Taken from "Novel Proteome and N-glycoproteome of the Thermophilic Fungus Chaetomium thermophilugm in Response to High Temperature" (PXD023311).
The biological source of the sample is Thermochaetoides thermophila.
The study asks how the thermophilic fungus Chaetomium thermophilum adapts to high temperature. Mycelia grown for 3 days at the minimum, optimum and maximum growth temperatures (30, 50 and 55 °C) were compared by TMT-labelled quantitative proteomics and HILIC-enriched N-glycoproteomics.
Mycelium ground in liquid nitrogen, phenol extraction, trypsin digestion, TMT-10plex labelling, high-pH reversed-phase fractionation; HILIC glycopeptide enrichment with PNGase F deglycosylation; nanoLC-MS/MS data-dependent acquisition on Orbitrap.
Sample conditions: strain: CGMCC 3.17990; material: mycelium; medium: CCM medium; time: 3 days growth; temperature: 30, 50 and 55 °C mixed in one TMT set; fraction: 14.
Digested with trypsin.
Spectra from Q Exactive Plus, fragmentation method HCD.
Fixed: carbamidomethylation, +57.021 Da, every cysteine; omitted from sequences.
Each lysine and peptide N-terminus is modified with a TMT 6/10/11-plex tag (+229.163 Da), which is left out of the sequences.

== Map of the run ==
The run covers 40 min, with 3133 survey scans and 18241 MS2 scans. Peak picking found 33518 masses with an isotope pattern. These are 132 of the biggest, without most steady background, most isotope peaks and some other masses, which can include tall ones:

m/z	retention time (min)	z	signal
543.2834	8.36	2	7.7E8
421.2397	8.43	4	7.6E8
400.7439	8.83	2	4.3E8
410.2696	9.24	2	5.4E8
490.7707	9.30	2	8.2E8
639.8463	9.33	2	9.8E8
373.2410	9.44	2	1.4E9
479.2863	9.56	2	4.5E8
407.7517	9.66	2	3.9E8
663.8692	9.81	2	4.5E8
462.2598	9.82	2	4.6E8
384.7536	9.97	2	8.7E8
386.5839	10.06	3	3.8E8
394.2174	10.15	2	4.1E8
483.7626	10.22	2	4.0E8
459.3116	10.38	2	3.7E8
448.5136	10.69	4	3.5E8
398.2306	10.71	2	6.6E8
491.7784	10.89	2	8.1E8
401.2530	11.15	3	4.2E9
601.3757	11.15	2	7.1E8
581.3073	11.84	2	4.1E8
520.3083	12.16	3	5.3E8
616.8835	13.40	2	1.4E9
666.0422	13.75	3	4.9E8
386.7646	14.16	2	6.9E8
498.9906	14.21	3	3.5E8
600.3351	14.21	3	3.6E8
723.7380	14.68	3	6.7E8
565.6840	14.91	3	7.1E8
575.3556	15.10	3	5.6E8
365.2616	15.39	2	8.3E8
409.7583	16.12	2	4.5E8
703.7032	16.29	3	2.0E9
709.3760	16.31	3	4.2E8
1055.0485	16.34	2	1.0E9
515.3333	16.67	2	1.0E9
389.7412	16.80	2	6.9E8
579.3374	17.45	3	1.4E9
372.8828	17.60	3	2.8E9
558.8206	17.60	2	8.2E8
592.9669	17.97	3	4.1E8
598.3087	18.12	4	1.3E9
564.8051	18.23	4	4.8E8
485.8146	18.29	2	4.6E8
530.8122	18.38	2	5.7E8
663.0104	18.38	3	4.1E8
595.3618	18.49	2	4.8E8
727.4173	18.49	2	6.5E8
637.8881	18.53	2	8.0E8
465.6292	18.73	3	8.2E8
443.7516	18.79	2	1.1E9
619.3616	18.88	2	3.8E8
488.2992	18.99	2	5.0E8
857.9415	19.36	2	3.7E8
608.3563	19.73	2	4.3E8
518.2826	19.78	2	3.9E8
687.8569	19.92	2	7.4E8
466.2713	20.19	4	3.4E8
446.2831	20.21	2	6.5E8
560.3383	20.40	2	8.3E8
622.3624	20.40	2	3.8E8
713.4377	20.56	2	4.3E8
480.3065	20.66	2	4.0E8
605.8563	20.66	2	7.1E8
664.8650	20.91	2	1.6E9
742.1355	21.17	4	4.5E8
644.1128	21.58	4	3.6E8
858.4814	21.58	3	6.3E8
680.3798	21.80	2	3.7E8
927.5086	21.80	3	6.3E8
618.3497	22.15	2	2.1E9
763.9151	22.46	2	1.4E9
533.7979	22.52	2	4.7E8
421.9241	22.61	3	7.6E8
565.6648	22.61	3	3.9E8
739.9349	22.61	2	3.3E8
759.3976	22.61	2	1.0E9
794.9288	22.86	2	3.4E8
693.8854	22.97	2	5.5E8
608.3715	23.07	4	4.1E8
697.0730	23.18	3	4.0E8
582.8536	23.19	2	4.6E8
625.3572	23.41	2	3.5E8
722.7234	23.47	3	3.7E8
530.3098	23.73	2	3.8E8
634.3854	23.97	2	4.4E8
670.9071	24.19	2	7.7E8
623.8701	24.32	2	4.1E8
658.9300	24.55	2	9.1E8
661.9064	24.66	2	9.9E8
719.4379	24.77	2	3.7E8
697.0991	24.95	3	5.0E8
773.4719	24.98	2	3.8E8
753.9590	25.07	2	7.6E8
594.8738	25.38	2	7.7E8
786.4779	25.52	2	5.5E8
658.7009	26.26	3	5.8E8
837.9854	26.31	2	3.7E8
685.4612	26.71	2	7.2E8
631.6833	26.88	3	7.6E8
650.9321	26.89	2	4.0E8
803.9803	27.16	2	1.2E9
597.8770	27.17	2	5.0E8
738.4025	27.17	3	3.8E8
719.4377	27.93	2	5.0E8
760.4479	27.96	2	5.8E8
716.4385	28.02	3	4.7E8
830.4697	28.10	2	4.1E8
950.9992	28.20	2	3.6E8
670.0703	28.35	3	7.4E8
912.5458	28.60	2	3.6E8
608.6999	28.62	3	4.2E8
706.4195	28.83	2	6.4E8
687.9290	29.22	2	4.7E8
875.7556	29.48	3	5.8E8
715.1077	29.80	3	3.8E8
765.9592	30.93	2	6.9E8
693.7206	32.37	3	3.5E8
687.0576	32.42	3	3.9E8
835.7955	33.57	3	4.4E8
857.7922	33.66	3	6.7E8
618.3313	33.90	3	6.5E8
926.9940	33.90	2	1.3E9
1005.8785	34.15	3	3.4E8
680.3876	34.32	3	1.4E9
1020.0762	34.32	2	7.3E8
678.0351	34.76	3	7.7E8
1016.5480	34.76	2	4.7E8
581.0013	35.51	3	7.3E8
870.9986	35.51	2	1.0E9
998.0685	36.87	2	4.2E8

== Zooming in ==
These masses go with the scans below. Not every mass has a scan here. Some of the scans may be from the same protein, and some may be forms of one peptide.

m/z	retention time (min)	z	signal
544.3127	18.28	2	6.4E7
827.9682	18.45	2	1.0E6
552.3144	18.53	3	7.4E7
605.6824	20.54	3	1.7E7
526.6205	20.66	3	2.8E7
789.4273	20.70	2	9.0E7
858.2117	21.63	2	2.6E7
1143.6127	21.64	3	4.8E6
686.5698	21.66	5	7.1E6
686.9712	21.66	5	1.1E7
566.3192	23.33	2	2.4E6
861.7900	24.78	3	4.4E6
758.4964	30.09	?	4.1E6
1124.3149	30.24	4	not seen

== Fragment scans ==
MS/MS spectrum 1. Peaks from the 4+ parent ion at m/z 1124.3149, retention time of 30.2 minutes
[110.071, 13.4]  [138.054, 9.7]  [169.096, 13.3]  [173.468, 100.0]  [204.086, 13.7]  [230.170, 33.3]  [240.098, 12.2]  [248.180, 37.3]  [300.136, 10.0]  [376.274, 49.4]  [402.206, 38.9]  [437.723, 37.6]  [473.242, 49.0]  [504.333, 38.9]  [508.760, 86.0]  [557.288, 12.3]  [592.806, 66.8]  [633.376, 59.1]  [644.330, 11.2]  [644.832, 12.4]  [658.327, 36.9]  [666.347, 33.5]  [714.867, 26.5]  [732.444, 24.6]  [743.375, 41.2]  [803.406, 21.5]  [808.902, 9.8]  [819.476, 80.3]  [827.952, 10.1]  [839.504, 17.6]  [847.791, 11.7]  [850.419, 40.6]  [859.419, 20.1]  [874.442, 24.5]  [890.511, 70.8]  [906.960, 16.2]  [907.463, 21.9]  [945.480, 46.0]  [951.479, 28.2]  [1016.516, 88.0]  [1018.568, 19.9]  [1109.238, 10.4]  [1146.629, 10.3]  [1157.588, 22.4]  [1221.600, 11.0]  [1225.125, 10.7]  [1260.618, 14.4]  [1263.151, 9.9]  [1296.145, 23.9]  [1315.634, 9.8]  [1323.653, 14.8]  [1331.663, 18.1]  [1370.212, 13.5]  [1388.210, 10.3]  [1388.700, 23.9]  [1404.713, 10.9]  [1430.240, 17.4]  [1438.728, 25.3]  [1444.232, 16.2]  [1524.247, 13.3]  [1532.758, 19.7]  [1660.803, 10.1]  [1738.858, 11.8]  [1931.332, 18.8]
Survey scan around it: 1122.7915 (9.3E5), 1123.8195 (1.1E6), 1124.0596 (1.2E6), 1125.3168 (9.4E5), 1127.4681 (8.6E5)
Call: CYLHAAAPAMLGMTLAAANRPITNFSDEEQQASVEQK with an M+2 precursor
Confidence: 0.99
Close rivals: n/a
Peak labels:
| m/z | ion |
|---|---|
| 376.274 | y(1) |
| 504.333 | y(2) |
| 633.376 | y(3) |
| 732.444 | y(4) |
| 819.476 | y(5) |
| 890.511 | y(6) |
| 1018.568 | y(7) |
| 1146.629 | y(8) |
| 1404.713 | y(10) |
| 1260.618 | y(20)^2+ |
| 1296.145 | y(21)^2+ |
| 1331.663 | y(22)^2+ |
| 1388.210 | y(23)^2+ |
| 1438.728 | y(24)^2+ |
| 1532.758 | y(26)^2+ |
| 1738.858 | y(30)^2+ |
| 666.347 | b(3) |
| 803.406 | b(4) |
| 402.206 | b(4)^2+ |
| 874.442 | b(5) |
| 437.723 | b(5)^2+ |
| 945.480 | b(6) |
| 473.242 | b(6)^2+ |
| 1016.516 | b(7) |
| 508.760 | b(7)^2+ |
| 557.288 | b(8)^2+ |
| 592.806 | b(9)^2+ |
| 1315.634 | b(10) |
| 658.327 | b(10)^2+ |
| 714.867 | b(11)^2+ |
| 743.375 | b(12)^2+ |
| 808.902 | b(13)^2+ |
| 859.419 | b(14)^2+ |
| 951.479 | b(16)^2+ |
| 1157.588 | b(20)^2+ |
| 1370.212 | b(24)^2+ |
| 1524.247 | y(26)-NH3^2+ |
| 850.419 | b(14)-H2O^2+ |
| 906.960 | b(15)-H2O^2+ |
| 169.096 | internal AP |
| 300.136 | internal PAM |
| 110.071 | immonium H |
| 230.170 | tag ion |
| 907.463 | b(15)-H2O^2+ M+1 |
| 1388.700 | y(23)^2+ M+1 |

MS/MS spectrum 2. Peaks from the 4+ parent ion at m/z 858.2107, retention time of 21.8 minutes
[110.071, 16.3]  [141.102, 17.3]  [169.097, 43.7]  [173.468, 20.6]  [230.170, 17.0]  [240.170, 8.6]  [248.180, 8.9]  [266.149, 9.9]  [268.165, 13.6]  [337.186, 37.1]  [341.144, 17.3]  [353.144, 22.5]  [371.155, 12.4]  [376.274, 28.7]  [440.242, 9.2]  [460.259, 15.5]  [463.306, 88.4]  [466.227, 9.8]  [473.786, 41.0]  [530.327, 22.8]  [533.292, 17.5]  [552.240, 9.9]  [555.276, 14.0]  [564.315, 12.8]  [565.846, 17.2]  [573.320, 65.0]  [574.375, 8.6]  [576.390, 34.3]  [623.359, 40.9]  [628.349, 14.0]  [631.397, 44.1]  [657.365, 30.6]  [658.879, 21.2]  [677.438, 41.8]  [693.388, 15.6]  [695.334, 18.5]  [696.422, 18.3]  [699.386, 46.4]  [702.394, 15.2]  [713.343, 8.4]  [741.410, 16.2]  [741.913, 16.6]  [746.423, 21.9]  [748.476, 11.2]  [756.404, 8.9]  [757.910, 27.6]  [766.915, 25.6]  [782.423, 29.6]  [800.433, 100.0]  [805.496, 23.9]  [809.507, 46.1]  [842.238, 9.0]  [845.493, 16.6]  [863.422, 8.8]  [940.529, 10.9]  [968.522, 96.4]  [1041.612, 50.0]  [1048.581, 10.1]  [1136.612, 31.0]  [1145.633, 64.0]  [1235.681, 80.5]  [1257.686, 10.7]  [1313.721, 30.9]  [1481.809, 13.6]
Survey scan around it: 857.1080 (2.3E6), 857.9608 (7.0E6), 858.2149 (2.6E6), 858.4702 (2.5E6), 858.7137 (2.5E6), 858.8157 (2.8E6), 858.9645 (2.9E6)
Call: TEPAATPAPAVPDGTLAGTPAPAPGGEGATISK with an M+1 precursor
Confidence: 0.99
Close rivals: n/a
Peak labels:
| m/z | ion |
|---|---|
| 376.274 | y(1) |
| 463.306 | y(2) |
| 576.390 | y(3) |
| 677.438 | y(4) |
| 748.476 | y(5) |
| 805.496 | y(6) |
| 1048.581 | y(9) |
| 1145.633 | y(10) |
| 573.320 | y(10)^2+ |
| 1313.721 | y(12) |
| 657.365 | y(12)^2+ |
| 1481.809 | y(14) |
| 741.410 | y(14)^2+ |
| 460.259 | b(2) |
| 628.349 | b(4) |
| 699.386 | b(5) |
| 800.433 | b(6) |
| 968.522 | b(8) |
| 1136.612 | b(10) |
| 1235.681 | b(11) |
| 564.315 | y(10)-H2O^2+ |
| 782.423 | b(6)-H2O |
| 940.529 | a(8) |
| 141.102 | internal PA-CO |
| 169.097 | internal PA |
| 266.149 | internal PAP |
| 268.165 | internal PAV |
| 337.186 | internal PAPA |
| 341.144 | internal PGGE |
| 371.155 | internal PDGT |
| 555.276 | internal PDGTLA |
| 230.170 | tag ion |
| 741.913 | y(14)^2+ M+1 |

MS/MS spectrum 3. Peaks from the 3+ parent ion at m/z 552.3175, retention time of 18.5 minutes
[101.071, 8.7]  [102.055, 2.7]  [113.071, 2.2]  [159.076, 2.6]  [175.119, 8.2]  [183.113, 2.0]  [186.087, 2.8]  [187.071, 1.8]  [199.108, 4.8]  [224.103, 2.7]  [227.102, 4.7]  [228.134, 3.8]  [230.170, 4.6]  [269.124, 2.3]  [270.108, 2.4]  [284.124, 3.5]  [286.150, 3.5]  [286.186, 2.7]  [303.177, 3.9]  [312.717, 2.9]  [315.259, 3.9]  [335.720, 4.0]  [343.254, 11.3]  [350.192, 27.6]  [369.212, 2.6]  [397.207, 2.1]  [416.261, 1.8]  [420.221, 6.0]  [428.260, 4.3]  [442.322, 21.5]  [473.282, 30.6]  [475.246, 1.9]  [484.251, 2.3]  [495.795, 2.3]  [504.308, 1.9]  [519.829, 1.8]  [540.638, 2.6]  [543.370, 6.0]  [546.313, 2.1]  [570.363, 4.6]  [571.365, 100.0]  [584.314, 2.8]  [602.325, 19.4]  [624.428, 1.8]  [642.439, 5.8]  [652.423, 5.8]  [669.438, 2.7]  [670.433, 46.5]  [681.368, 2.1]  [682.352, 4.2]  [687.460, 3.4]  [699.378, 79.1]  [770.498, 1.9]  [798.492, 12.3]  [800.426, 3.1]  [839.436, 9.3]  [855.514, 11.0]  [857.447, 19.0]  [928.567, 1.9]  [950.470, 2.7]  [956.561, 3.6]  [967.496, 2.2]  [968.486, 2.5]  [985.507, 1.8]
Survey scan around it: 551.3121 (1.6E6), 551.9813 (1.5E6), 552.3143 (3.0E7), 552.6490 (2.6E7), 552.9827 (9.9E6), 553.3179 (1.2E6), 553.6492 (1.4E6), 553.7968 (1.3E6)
Call: IVEVQGTPEGIQR
Confidence: 0.90
Close rivals: n/a
Peak labels:
| m/z | ion |
|---|---|
| 175.119 | y(1) |
| 303.177 | y(2) |
| 416.261 | y(3) |
| 473.282 | y(4) |
| 602.325 | y(5) |
| 699.378 | y(6) |
| 350.192 | y(6)^2+ |
| 800.426 | y(7) |
| 857.447 | y(8) |
| 985.507 | y(9) |
| 343.254 | b(1) |
| 442.322 | b(2) |
| 571.365 | b(3) |
| 670.433 | b(4) |
| 798.492 | b(5) |
| 855.514 | b(6) |
| 956.561 | b(7) |
| 286.150 | y(2)-NH3 |
| 584.314 | y(5)-H2O |
| 681.368 | y(6)-H2O |
| 682.352 | y(6)-NH3 |
| 839.436 | y(8)-H2O |
| 420.221 | y(8)-H2O^2+ |
| 967.496 | y(9)-H2O |
| 968.486 | y(9)-NH3 |
| 484.251 | y(9)-H2O^2+ |
| 652.423 | b(4)-H2O |
| 315.259 | a(1) |
| 543.370 | a(3) |
| 642.439 | a(4) |
| 770.498 | a(5) |
| 928.567 | a(7) |
| 546.313 | p-H2O^3+ |
| 159.076 | internal GT |
| 186.087 | internal QG |
| 187.071 | internal EG |
| 199.108 | internal TP |
| 227.102 | internal PE |
| 228.134 | internal VQ |
| 284.124 | internal PEG |
| 397.207 | internal PEGI |
| 101.071 | immonium Q |
| 102.055 | immonium E |
| 230.170 | tag ion |

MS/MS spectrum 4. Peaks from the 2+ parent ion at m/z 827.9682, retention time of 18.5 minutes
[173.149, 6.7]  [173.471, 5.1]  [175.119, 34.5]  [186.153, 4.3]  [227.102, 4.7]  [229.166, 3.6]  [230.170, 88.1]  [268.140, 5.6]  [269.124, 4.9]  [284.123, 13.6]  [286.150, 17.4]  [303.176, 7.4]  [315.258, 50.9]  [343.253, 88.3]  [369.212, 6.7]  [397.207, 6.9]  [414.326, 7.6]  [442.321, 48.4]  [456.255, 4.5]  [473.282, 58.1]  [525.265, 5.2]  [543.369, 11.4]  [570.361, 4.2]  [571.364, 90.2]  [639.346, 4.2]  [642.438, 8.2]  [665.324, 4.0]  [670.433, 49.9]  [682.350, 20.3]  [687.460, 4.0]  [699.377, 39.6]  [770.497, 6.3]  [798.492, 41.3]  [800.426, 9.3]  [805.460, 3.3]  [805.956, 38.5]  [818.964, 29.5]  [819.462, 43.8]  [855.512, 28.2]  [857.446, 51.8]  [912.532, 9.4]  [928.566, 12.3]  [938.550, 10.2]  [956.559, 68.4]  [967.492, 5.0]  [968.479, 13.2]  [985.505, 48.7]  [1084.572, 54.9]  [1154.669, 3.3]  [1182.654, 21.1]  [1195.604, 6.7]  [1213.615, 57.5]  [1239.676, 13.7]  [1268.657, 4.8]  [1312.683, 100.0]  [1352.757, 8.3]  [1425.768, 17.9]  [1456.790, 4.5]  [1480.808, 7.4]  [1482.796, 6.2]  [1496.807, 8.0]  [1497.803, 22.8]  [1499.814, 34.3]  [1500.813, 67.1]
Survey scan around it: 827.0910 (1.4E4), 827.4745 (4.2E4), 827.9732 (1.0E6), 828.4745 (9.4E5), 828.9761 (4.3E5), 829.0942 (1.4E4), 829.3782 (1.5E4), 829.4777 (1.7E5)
The same neutral mass as scan 3, in a different charge state and at about the same time. The peaks in common include that scan's b(7), y(1), y(2), y(4), y(6), y(7), y(8) and y(9).
Call: IVEVQGTPEGIQR
Confidence: 0.99
Close rivals: n/a
Peak labels:
| m/z | ion |
|---|---|
| 175.119 | y(1) |
| 303.176 | y(2) |
| 473.282 | y(4) |
| 699.377 | y(6) |
| 800.426 | y(7) |
| 857.446 | y(8) |
| 985.505 | y(9) |
| 1084.572 | y(10) |
| 1213.615 | y(11) |
| 1312.683 | y(12) |
| 343.253 | b(1) |
| 442.321 | b(2) |
| 571.364 | b(3) |
| 670.433 | b(4) |
| 798.492 | b(5) |
| 855.512 | b(6) |
| 956.559 | b(7) |
| 1182.654 | b(9) |
| 1239.676 | b(10) |
| 1352.757 | b(11) |
| 1480.808 | b(12) |
| 286.150 | y(2)-NH3 |
| 456.255 | y(4)-NH3 |
| 682.350 | y(6)-NH3 |
| 967.492 | y(9)-H2O |
| 968.479 | y(9)-NH3 |
| 1195.604 | y(11)-H2O |
| 938.550 | b(7)-H2O |
| 315.258 | a(1) |
| 414.326 | a(2) |
| 543.369 | a(3) |
| 642.438 | a(4) |
| 770.497 | a(5) |
| 928.566 | a(7) |
| 818.964 | p-H2O^2+ |
| 819.462 | p-NH3^2+ |
| 227.102 | internal PE |
| 284.123 | internal PEG |
| 397.207 | internal PEGI |
| 525.265 | internal PEGIQ |
| 230.170 | tag ion |

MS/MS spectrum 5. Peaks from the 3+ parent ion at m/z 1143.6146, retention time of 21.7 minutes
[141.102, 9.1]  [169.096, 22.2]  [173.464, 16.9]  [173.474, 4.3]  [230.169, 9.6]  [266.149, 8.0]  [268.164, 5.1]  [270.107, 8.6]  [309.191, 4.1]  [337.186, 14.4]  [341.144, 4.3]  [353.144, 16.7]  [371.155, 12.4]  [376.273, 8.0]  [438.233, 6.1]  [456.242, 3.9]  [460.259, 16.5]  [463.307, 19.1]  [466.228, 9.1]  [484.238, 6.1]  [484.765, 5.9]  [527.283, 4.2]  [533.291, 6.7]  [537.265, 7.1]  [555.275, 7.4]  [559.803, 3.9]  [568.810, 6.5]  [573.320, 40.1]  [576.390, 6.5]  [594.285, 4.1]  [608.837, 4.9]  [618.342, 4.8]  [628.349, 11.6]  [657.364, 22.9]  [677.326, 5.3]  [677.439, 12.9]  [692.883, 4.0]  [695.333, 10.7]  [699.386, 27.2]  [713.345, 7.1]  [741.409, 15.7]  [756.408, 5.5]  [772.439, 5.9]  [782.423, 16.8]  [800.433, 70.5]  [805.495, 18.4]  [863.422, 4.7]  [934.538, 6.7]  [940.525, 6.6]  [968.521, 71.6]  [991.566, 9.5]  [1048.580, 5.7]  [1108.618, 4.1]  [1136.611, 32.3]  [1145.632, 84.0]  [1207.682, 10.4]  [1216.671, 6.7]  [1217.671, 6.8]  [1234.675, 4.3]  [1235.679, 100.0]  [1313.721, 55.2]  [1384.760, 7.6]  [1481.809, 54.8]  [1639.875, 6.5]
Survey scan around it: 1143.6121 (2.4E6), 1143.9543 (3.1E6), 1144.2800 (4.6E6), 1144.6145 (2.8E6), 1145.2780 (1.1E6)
Call: TEPAATPAPAVPDGTLAGTPAPAPGGEGATISK
Confidence: 0.99
Close rivals: n/a
Peak labels:
| m/z | ion |
|---|---|
| 376.273 | y(1) |
| 463.307 | y(2) |
| 576.390 | y(3) |
| 677.439 | y(4) |
| 805.495 | y(6) |
| 934.538 | y(7) |
| 991.566 | y(8) |
| 1048.580 | y(9) |
| 1145.632 | y(10) |
| 573.320 | y(10)^2+ |
| 1216.671 | y(11) |
| 608.837 | y(11)^2+ |
| 1313.721 | y(12) |
| 657.364 | y(12)^2+ |
| 1384.760 | y(13) |
| 692.883 | y(13)^2+ |
| 1481.809 | y(14) |
| 741.409 | y(14)^2+ |
| 1639.875 | y(16) |
| 460.259 | b(2) |
| 628.349 | b(4) |
| 699.386 | b(5) |
| 800.433 | b(6) |
| 968.521 | b(8) |
| 1136.611 | b(10) |
| 1235.679 | b(11) |
| 782.423 | b(6)-H2O |
| 1217.671 | b(11)-H2O |
| 772.439 | a(6) |
| 940.525 | a(8) |
| 1108.618 | a(10) |
| 1207.682 | a(11) |
| 141.102 | internal PA-CO |
| 169.096 | internal PA |
| 266.149 | internal PAP |
| 268.164 | internal PAV |
| 270.107 | internal PDG |
| 337.186 | internal PAPA |
| 341.144 | internal PGGE |
| 371.155 | internal PDGT |
| 438.233 | internal PAATP |
| 484.238 | internal PDGTL |
| 537.265 | internal PAVPDG |
| 555.275 | internal PDGTLA |
| 230.169 | tag ion |

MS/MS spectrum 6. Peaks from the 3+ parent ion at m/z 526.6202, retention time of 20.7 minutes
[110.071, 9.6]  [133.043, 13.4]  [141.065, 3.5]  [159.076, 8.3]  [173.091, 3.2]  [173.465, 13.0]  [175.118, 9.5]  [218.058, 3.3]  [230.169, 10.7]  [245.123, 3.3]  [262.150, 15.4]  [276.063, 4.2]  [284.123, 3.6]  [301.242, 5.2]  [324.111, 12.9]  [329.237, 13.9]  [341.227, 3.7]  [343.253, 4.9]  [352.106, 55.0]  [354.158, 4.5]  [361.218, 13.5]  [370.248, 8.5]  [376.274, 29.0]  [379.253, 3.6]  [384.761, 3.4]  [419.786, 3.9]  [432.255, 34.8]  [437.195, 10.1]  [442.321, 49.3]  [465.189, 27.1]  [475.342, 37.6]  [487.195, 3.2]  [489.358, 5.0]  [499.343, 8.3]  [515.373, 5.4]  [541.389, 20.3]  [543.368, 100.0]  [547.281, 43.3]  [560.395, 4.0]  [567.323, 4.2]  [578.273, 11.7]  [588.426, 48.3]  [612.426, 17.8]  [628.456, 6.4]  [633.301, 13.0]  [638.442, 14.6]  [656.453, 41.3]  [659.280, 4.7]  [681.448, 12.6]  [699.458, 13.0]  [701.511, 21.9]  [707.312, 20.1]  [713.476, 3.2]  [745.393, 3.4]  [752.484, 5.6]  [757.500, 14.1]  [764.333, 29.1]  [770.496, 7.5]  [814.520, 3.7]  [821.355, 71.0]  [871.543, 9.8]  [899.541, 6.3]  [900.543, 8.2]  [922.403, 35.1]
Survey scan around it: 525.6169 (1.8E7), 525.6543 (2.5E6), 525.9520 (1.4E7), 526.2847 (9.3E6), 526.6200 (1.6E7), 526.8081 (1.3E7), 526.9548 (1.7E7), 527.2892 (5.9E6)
Call: VLTITGGCDAVSR
Confidence: 0.99
Close rivals: n/a
Peak labels:
| m/z | ion |
|---|---|
| 175.118 | y(1) |
| 262.150 | y(2) |
| 361.218 | y(3) |
| 432.255 | y(4) |
| 547.281 | y(5) |
| 707.312 | y(6) |
| 354.158 | y(6)^2+ |
| 764.333 | y(7) |
| 821.355 | y(8) |
| 922.403 | y(9) |
| 329.237 | b(1) |
| 442.321 | b(2) |
| 543.368 | b(3) |
| 656.453 | b(4) |
| 757.500 | b(5) |
| 814.520 | b(6) |
| 871.543 | b(7) |
| 245.123 | y(2)-NH3 |
| 638.442 | b(4)-H2O |
| 301.242 | a(1) |
| 515.373 | a(3) |
| 628.456 | a(4) |
| 141.065 | internal TG-H2O |
| 159.076 | internal TG |
| 218.058 | internal GC |
| 276.063 | internal CD |
| 133.043 | immonium C(cam) |
| 230.169 | tag ion |

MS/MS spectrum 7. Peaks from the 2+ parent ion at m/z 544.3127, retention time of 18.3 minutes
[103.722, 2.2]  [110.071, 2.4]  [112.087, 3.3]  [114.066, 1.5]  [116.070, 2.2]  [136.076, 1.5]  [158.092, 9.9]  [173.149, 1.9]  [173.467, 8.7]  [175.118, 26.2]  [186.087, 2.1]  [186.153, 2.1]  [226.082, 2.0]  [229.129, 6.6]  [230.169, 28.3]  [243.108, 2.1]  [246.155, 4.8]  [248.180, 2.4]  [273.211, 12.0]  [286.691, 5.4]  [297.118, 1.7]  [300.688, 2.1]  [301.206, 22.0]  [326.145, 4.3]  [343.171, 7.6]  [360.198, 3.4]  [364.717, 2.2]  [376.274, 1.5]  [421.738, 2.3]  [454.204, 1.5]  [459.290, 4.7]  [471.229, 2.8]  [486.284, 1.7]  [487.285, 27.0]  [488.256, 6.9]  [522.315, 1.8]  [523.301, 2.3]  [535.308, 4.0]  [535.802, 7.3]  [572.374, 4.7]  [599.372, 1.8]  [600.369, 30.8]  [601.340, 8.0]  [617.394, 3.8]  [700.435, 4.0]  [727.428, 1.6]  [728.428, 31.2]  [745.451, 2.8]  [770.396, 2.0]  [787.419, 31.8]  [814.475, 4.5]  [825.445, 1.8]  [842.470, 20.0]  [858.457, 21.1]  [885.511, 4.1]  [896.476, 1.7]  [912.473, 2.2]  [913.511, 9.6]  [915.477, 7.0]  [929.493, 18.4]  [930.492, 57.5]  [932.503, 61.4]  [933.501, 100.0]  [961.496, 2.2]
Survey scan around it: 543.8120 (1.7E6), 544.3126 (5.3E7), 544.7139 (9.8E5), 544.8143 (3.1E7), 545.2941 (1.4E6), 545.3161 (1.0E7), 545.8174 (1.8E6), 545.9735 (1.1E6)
Call: AWLQNAR
Confidence: 0.99
Close rivals: n/a
Peak labels:
| m/z | ion |
|---|---|
| 175.118 | y(1) |
| 246.155 | y(2) |
| 360.198 | y(3) |
| 488.256 | y(4) |
| 601.340 | y(5) |
| 787.419 | y(6) |
| 301.206 | b(1) |
| 487.285 | b(2) |
| 600.369 | b(3) |
| 728.428 | b(4) |
| 842.470 | b(5) |
| 913.511 | b(6) |
| 158.092 | y(1)-NH3 |
| 229.129 | y(2)-NH3 |
| 343.171 | y(3)-NH3 |
| 471.229 | y(4)-NH3 |
| 770.396 | y(6)-NH3 |
| 825.445 | b(5)-NH3 |
| 896.476 | b(6)-NH3 |
| 273.211 | a(1) |
| 459.290 | a(2) |
| 572.374 | a(3) |
| 700.435 | a(4) |
| 814.475 | a(5) |
| 885.511 | a(6) |
| 535.308 | p-H2O^2+ |
| 535.802 | p-NH3^2+ |
| 186.087 | internal NA |
| 243.108 | internal QN |
| 112.087 | immonium R-NH3 |
| 230.169 | tag ion |

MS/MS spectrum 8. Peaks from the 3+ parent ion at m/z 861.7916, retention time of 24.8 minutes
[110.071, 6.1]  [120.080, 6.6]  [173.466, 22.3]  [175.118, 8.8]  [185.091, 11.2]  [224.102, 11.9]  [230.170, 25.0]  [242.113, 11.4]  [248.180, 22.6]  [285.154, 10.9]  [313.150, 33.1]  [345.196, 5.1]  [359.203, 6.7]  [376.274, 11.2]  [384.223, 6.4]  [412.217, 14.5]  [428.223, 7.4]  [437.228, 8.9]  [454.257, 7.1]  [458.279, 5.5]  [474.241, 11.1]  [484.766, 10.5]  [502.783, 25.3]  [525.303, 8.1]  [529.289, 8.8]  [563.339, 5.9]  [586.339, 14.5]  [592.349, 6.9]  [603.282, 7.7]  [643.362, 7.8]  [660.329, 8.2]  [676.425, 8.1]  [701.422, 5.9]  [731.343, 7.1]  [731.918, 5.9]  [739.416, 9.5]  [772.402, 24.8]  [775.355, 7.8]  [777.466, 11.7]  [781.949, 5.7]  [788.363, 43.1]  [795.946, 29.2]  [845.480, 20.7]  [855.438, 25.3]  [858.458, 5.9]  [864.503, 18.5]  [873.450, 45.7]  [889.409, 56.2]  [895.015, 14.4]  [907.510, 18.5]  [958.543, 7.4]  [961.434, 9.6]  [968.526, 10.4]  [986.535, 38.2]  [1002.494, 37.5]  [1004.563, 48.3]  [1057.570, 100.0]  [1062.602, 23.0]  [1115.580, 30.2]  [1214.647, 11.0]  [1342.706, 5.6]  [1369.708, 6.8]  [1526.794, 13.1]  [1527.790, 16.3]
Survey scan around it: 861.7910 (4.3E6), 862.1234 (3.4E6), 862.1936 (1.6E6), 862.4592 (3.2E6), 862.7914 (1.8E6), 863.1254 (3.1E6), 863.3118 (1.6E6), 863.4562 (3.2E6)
Call: DIQGETLAPSGAVLLTGQEANNR
Confidence: 0.99
Close rivals: n/a
Peak labels:
| m/z | ion |
|---|---|
| 175.118 | y(1) |
| 474.241 | y(4) |
| 603.282 | y(5) |
| 731.343 | y(6) |
| 788.363 | y(7) |
| 889.409 | y(8) |
| 1002.494 | y(9) |
| 1115.580 | y(10) |
| 1214.647 | y(11) |
| 1342.706 | y(13) |
| 1526.794 | y(15) |
| 345.196 | b(1) |
| 458.279 | b(2) |
| 586.339 | b(3) |
| 643.362 | b(4) |
| 772.402 | b(5) |
| 873.450 | b(6) |
| 986.535 | b(7) |
| 1057.570 | b(8) |
| 1369.708 | b(12) |
| 855.438 | b(6)-H2O |
| 968.526 | b(7)-H2O |
| 958.543 | a(7) |
| 185.091 | internal PS |
| 224.102 | internal PSG-H2O |
| 242.113 | internal PSG |
| 313.150 | internal APSG |
| 412.217 | internal PSGAV |
| 525.303 | internal PSGAVL |
| 230.170 | tag ion |
| 1527.790 | y(15) M+1 |

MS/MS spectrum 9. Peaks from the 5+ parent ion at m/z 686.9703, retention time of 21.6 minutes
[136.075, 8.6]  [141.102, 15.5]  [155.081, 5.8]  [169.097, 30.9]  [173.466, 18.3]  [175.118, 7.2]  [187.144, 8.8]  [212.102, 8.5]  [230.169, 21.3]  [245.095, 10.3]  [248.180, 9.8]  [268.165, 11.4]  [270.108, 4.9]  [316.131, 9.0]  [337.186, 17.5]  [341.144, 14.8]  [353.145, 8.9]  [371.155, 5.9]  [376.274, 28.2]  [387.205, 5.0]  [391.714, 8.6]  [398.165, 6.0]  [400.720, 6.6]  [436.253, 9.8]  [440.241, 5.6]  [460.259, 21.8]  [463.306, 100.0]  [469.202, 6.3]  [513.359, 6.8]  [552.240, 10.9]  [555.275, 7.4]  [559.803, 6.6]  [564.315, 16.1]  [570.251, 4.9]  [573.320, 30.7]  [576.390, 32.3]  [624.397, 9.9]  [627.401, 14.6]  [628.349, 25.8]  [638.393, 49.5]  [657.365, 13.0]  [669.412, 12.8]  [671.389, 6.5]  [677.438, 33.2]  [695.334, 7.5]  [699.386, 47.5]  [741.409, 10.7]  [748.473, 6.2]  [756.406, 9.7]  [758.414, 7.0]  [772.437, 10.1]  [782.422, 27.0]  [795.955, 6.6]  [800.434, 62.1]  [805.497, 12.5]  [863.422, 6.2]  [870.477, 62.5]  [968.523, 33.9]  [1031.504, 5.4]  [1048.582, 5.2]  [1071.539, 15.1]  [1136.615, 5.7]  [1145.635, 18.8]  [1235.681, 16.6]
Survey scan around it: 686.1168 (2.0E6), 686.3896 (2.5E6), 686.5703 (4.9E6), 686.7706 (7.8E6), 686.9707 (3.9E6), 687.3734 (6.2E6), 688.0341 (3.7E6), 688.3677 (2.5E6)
Call: TEPAATPAPAVPDGTLAGTPAPAPGGEGATISK with an M+2 precursor
Confidence: 0.99
Close rivals: n/a
Peak labels:
| m/z | ion |
|---|---|
| 376.274 | y(1) |
| 463.306 | y(2) |
| 576.390 | y(3) |
| 677.438 | y(4) |
| 748.473 | y(5) |
| 805.497 | y(6) |
| 1048.582 | y(9) |
| 1145.635 | y(10) |
| 573.320 | y(10)^2+ |
| 657.365 | y(12)^2+ |
| 741.409 | y(14)^2+ |
| 460.259 | b(2) |
| 628.349 | b(4) |
| 699.386 | b(5) |
| 800.434 | b(6) |
| 968.523 | b(8) |
| 1136.615 | b(10) |
| 1235.681 | b(11) |
| 564.315 | y(10)-H2O^2+ |
| 782.422 | b(6)-H2O |
| 671.389 | a(5) |
| 772.437 | a(6) |
| 141.102 | internal PA-CO |
| 155.081 | internal PG |
| 169.097 | internal PA |
| 212.102 | internal PGG |
| 268.165 | internal PAV |
| 270.108 | internal PDG |
| 337.186 | internal PAPA |
| 341.144 | internal PGGE |
| 371.155 | internal PDGT |
| 398.165 | internal PGGEG |
| 436.253 | internal PAPAV |
| 469.202 | internal PGGEGA |
| 555.275 | internal PDGTLA |
| 230.169 | tag ion |

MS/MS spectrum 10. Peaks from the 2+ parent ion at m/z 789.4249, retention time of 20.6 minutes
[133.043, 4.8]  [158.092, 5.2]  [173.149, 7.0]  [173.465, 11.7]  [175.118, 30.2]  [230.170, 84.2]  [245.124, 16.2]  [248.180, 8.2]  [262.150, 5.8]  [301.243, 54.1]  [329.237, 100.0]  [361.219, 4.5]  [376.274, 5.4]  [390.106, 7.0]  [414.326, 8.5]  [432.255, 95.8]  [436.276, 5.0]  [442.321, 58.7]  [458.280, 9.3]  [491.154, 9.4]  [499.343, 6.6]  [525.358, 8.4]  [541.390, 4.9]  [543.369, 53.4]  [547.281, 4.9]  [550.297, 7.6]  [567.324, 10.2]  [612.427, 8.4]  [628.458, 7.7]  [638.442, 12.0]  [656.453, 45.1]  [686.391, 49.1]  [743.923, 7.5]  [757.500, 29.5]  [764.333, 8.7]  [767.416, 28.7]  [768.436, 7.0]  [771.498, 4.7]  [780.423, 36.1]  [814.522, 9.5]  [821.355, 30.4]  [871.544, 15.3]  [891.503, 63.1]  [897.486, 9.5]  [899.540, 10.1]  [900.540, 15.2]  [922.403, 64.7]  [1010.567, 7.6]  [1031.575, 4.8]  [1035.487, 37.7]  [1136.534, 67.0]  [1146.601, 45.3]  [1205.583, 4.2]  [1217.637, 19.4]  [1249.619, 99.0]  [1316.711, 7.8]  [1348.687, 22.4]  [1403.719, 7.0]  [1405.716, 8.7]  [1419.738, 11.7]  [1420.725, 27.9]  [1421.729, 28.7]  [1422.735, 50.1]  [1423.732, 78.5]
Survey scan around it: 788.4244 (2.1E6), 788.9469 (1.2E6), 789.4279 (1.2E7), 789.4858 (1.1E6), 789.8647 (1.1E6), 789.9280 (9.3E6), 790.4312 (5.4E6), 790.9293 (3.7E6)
The same neutral mass as scan 6, in a different charge state and at about the same time. Shared peaks include that scan's y(1), y(2), y(3), y(4), y(5), y(7), y(8) and y(9).
Call: VLTITGGCDAVSR
Confidence: 0.99
Close rivals: n/a
Peak labels:
| m/z | ion |
|---|---|
| 175.118 | y(1) |
| 262.150 | y(2) |
| 361.219 | y(3) |
| 432.255 | y(4) |
| 547.281 | y(5) |
| 764.333 | y(7) |
| 821.355 | y(8) |
| 922.403 | y(9) |
| 1035.487 | y(10) |
| 1136.534 | y(11) |
| 1249.619 | y(12) |
| 329.237 | b(1) |
| 442.321 | b(2) |
| 543.369 | b(3) |
| 656.453 | b(4) |
| 757.500 | b(5) |
| 814.522 | b(6) |
| 871.544 | b(7) |
| 1031.575 | b(8) |
| 1146.601 | b(9) |
| 1217.637 | b(10) |
| 1316.711 | b(11) |
| 158.092 | y(1)-NH3 |
| 245.124 | y(2)-NH3 |
| 525.358 | b(3)-H2O |
| 638.442 | b(4)-H2O |
| 301.243 | a(1) |
| 414.326 | a(2) |
| 628.458 | a(4) |
| 780.423 | p-H2O^2+ |
| 390.106 | internal GGCD |
| 133.043 | immonium C(cam) |
| 230.170 | tag ion |
Another precursor seems to contribute: VELDPNLPPPTR, charge 2, m/z 788.95; its peaks: b(2) 458.280, y(5) 567.324, b(4) 686.391, y(8) 891.503, b(6) 897.486, b(7) 1010.567

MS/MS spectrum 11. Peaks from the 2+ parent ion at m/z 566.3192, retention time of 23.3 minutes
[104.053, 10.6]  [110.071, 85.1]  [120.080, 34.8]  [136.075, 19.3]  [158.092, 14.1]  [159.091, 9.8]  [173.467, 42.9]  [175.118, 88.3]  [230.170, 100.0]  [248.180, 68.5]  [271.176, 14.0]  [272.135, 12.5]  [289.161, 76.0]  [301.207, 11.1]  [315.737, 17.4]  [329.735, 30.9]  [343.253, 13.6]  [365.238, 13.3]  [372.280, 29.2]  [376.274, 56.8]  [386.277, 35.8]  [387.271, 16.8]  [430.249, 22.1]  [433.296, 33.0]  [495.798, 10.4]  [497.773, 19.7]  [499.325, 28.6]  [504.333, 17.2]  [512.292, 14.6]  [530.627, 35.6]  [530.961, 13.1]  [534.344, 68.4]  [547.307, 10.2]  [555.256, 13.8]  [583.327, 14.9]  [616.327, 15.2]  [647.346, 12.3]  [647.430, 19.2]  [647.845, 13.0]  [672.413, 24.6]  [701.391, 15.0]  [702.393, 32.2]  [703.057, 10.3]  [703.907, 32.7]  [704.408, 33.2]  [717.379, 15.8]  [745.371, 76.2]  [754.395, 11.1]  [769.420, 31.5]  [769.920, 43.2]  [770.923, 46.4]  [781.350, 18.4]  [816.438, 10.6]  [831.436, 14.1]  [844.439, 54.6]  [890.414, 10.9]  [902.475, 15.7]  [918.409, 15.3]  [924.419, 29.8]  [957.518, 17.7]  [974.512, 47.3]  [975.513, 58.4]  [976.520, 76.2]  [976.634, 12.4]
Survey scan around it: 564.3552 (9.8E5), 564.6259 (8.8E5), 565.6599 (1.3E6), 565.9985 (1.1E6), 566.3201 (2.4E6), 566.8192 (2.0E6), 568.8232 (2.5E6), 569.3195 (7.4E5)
Call: AEWEVLR
Confidence: 0.99
Close rivals: n/a
Peak labels:
| m/z | ion |
|---|---|
| 175.118 | y(1) |
| 387.271 | y(3) |
| 702.393 | y(5) |
| 831.436 | y(6) |
| 301.207 | b(1) |
| 430.249 | b(2) |
| 616.327 | b(3) |
| 745.371 | b(4) |
| 844.439 | b(5) |
| 957.518 | b(6) |
| 158.092 | y(1)-NH3 |
| 271.176 | y(2)-NH3 |
| 717.379 | a(4) |
| 159.091 | immonium W |
| 230.170 | tag ion |

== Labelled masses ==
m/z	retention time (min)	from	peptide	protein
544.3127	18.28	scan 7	AWLQNAR	Probable aspartate--tRNA ligase, cytoplasmic (G0S1S7)
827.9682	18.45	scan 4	IVEVQGTPEGIQR	K Homology domain-containing protein (G0S5Z9)
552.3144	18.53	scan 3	IVEVQGTPEGIQR	K Homology domain-containing protein (G0S5Z9)
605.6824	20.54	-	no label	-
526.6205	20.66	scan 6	VLTITGGCDAVSR	K Homology domain-containing protein (G0S5Z9)
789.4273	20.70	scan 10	VLTITGGCDAVSR	K Homology domain-containing protein (G0S5Z9)
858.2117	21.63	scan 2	TEPAATPAPAVPDGTLAGTPAPAPGGEGATISK with an M+1 precursor	Probable aspartate--tRNA ligase, cytoplasmic (G0S1S7)
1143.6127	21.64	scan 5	TEPAATPAPAVPDGTLAGTPAPAPGGEGATISK	Probable aspartate--tRNA ligase, cytoplasmic (G0S1S7)
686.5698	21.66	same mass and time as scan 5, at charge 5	TEPAATPAPAVPDGTLAGTPAPAPGGEGATISK	Probable aspartate--tRNA ligase, cytoplasmic (G0S1S7)
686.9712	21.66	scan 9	TEPAATPAPAVPDGTLAGTPAPAPGGEGATISK with an M+2 precursor	Probable aspartate--tRNA ligase, cytoplasmic (G0S1S7)
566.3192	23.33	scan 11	AEWEVLR	Uncharacterized protein (G0RYY7)
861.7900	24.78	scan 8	DIQGETLAPSGAVLLTGQEANNR	Uncharacterized protein (G0RYY7)
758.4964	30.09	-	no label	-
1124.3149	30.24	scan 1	CYLHAAAPAMLGMTLAAANRPITNFSDEEQQASVEQK with an M+2 precursor	Probable aspartate--tRNA ligase, cytoplasmic (G0S1S7)

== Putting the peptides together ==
- Scans 1, 2, 5, 7 and 9: 3 peptides of Probable aspartate--tRNA ligase, cytoplasmic (CTHT_0014660, G0S1S7, Chaetomium thermophilum). These scans cover residues 19-51, 128-134 and 211-247 of its 598 residues.
- Scans 3, 4, 6 and 10: 2 peptides of K Homology domain-containing protein (CTHT_0025510, G0S5Z9, Chaetomium thermophilum). These scans cover residues 97-109 and 184-196 of its 373 residues.
- Scans 8 and 11: 2 peptides of Uncharacterized protein (CTHT_0001040, G0RYY7, Chaetomium thermophilum). These scans cover residues 461-467 and 691-713 of its 931 residues.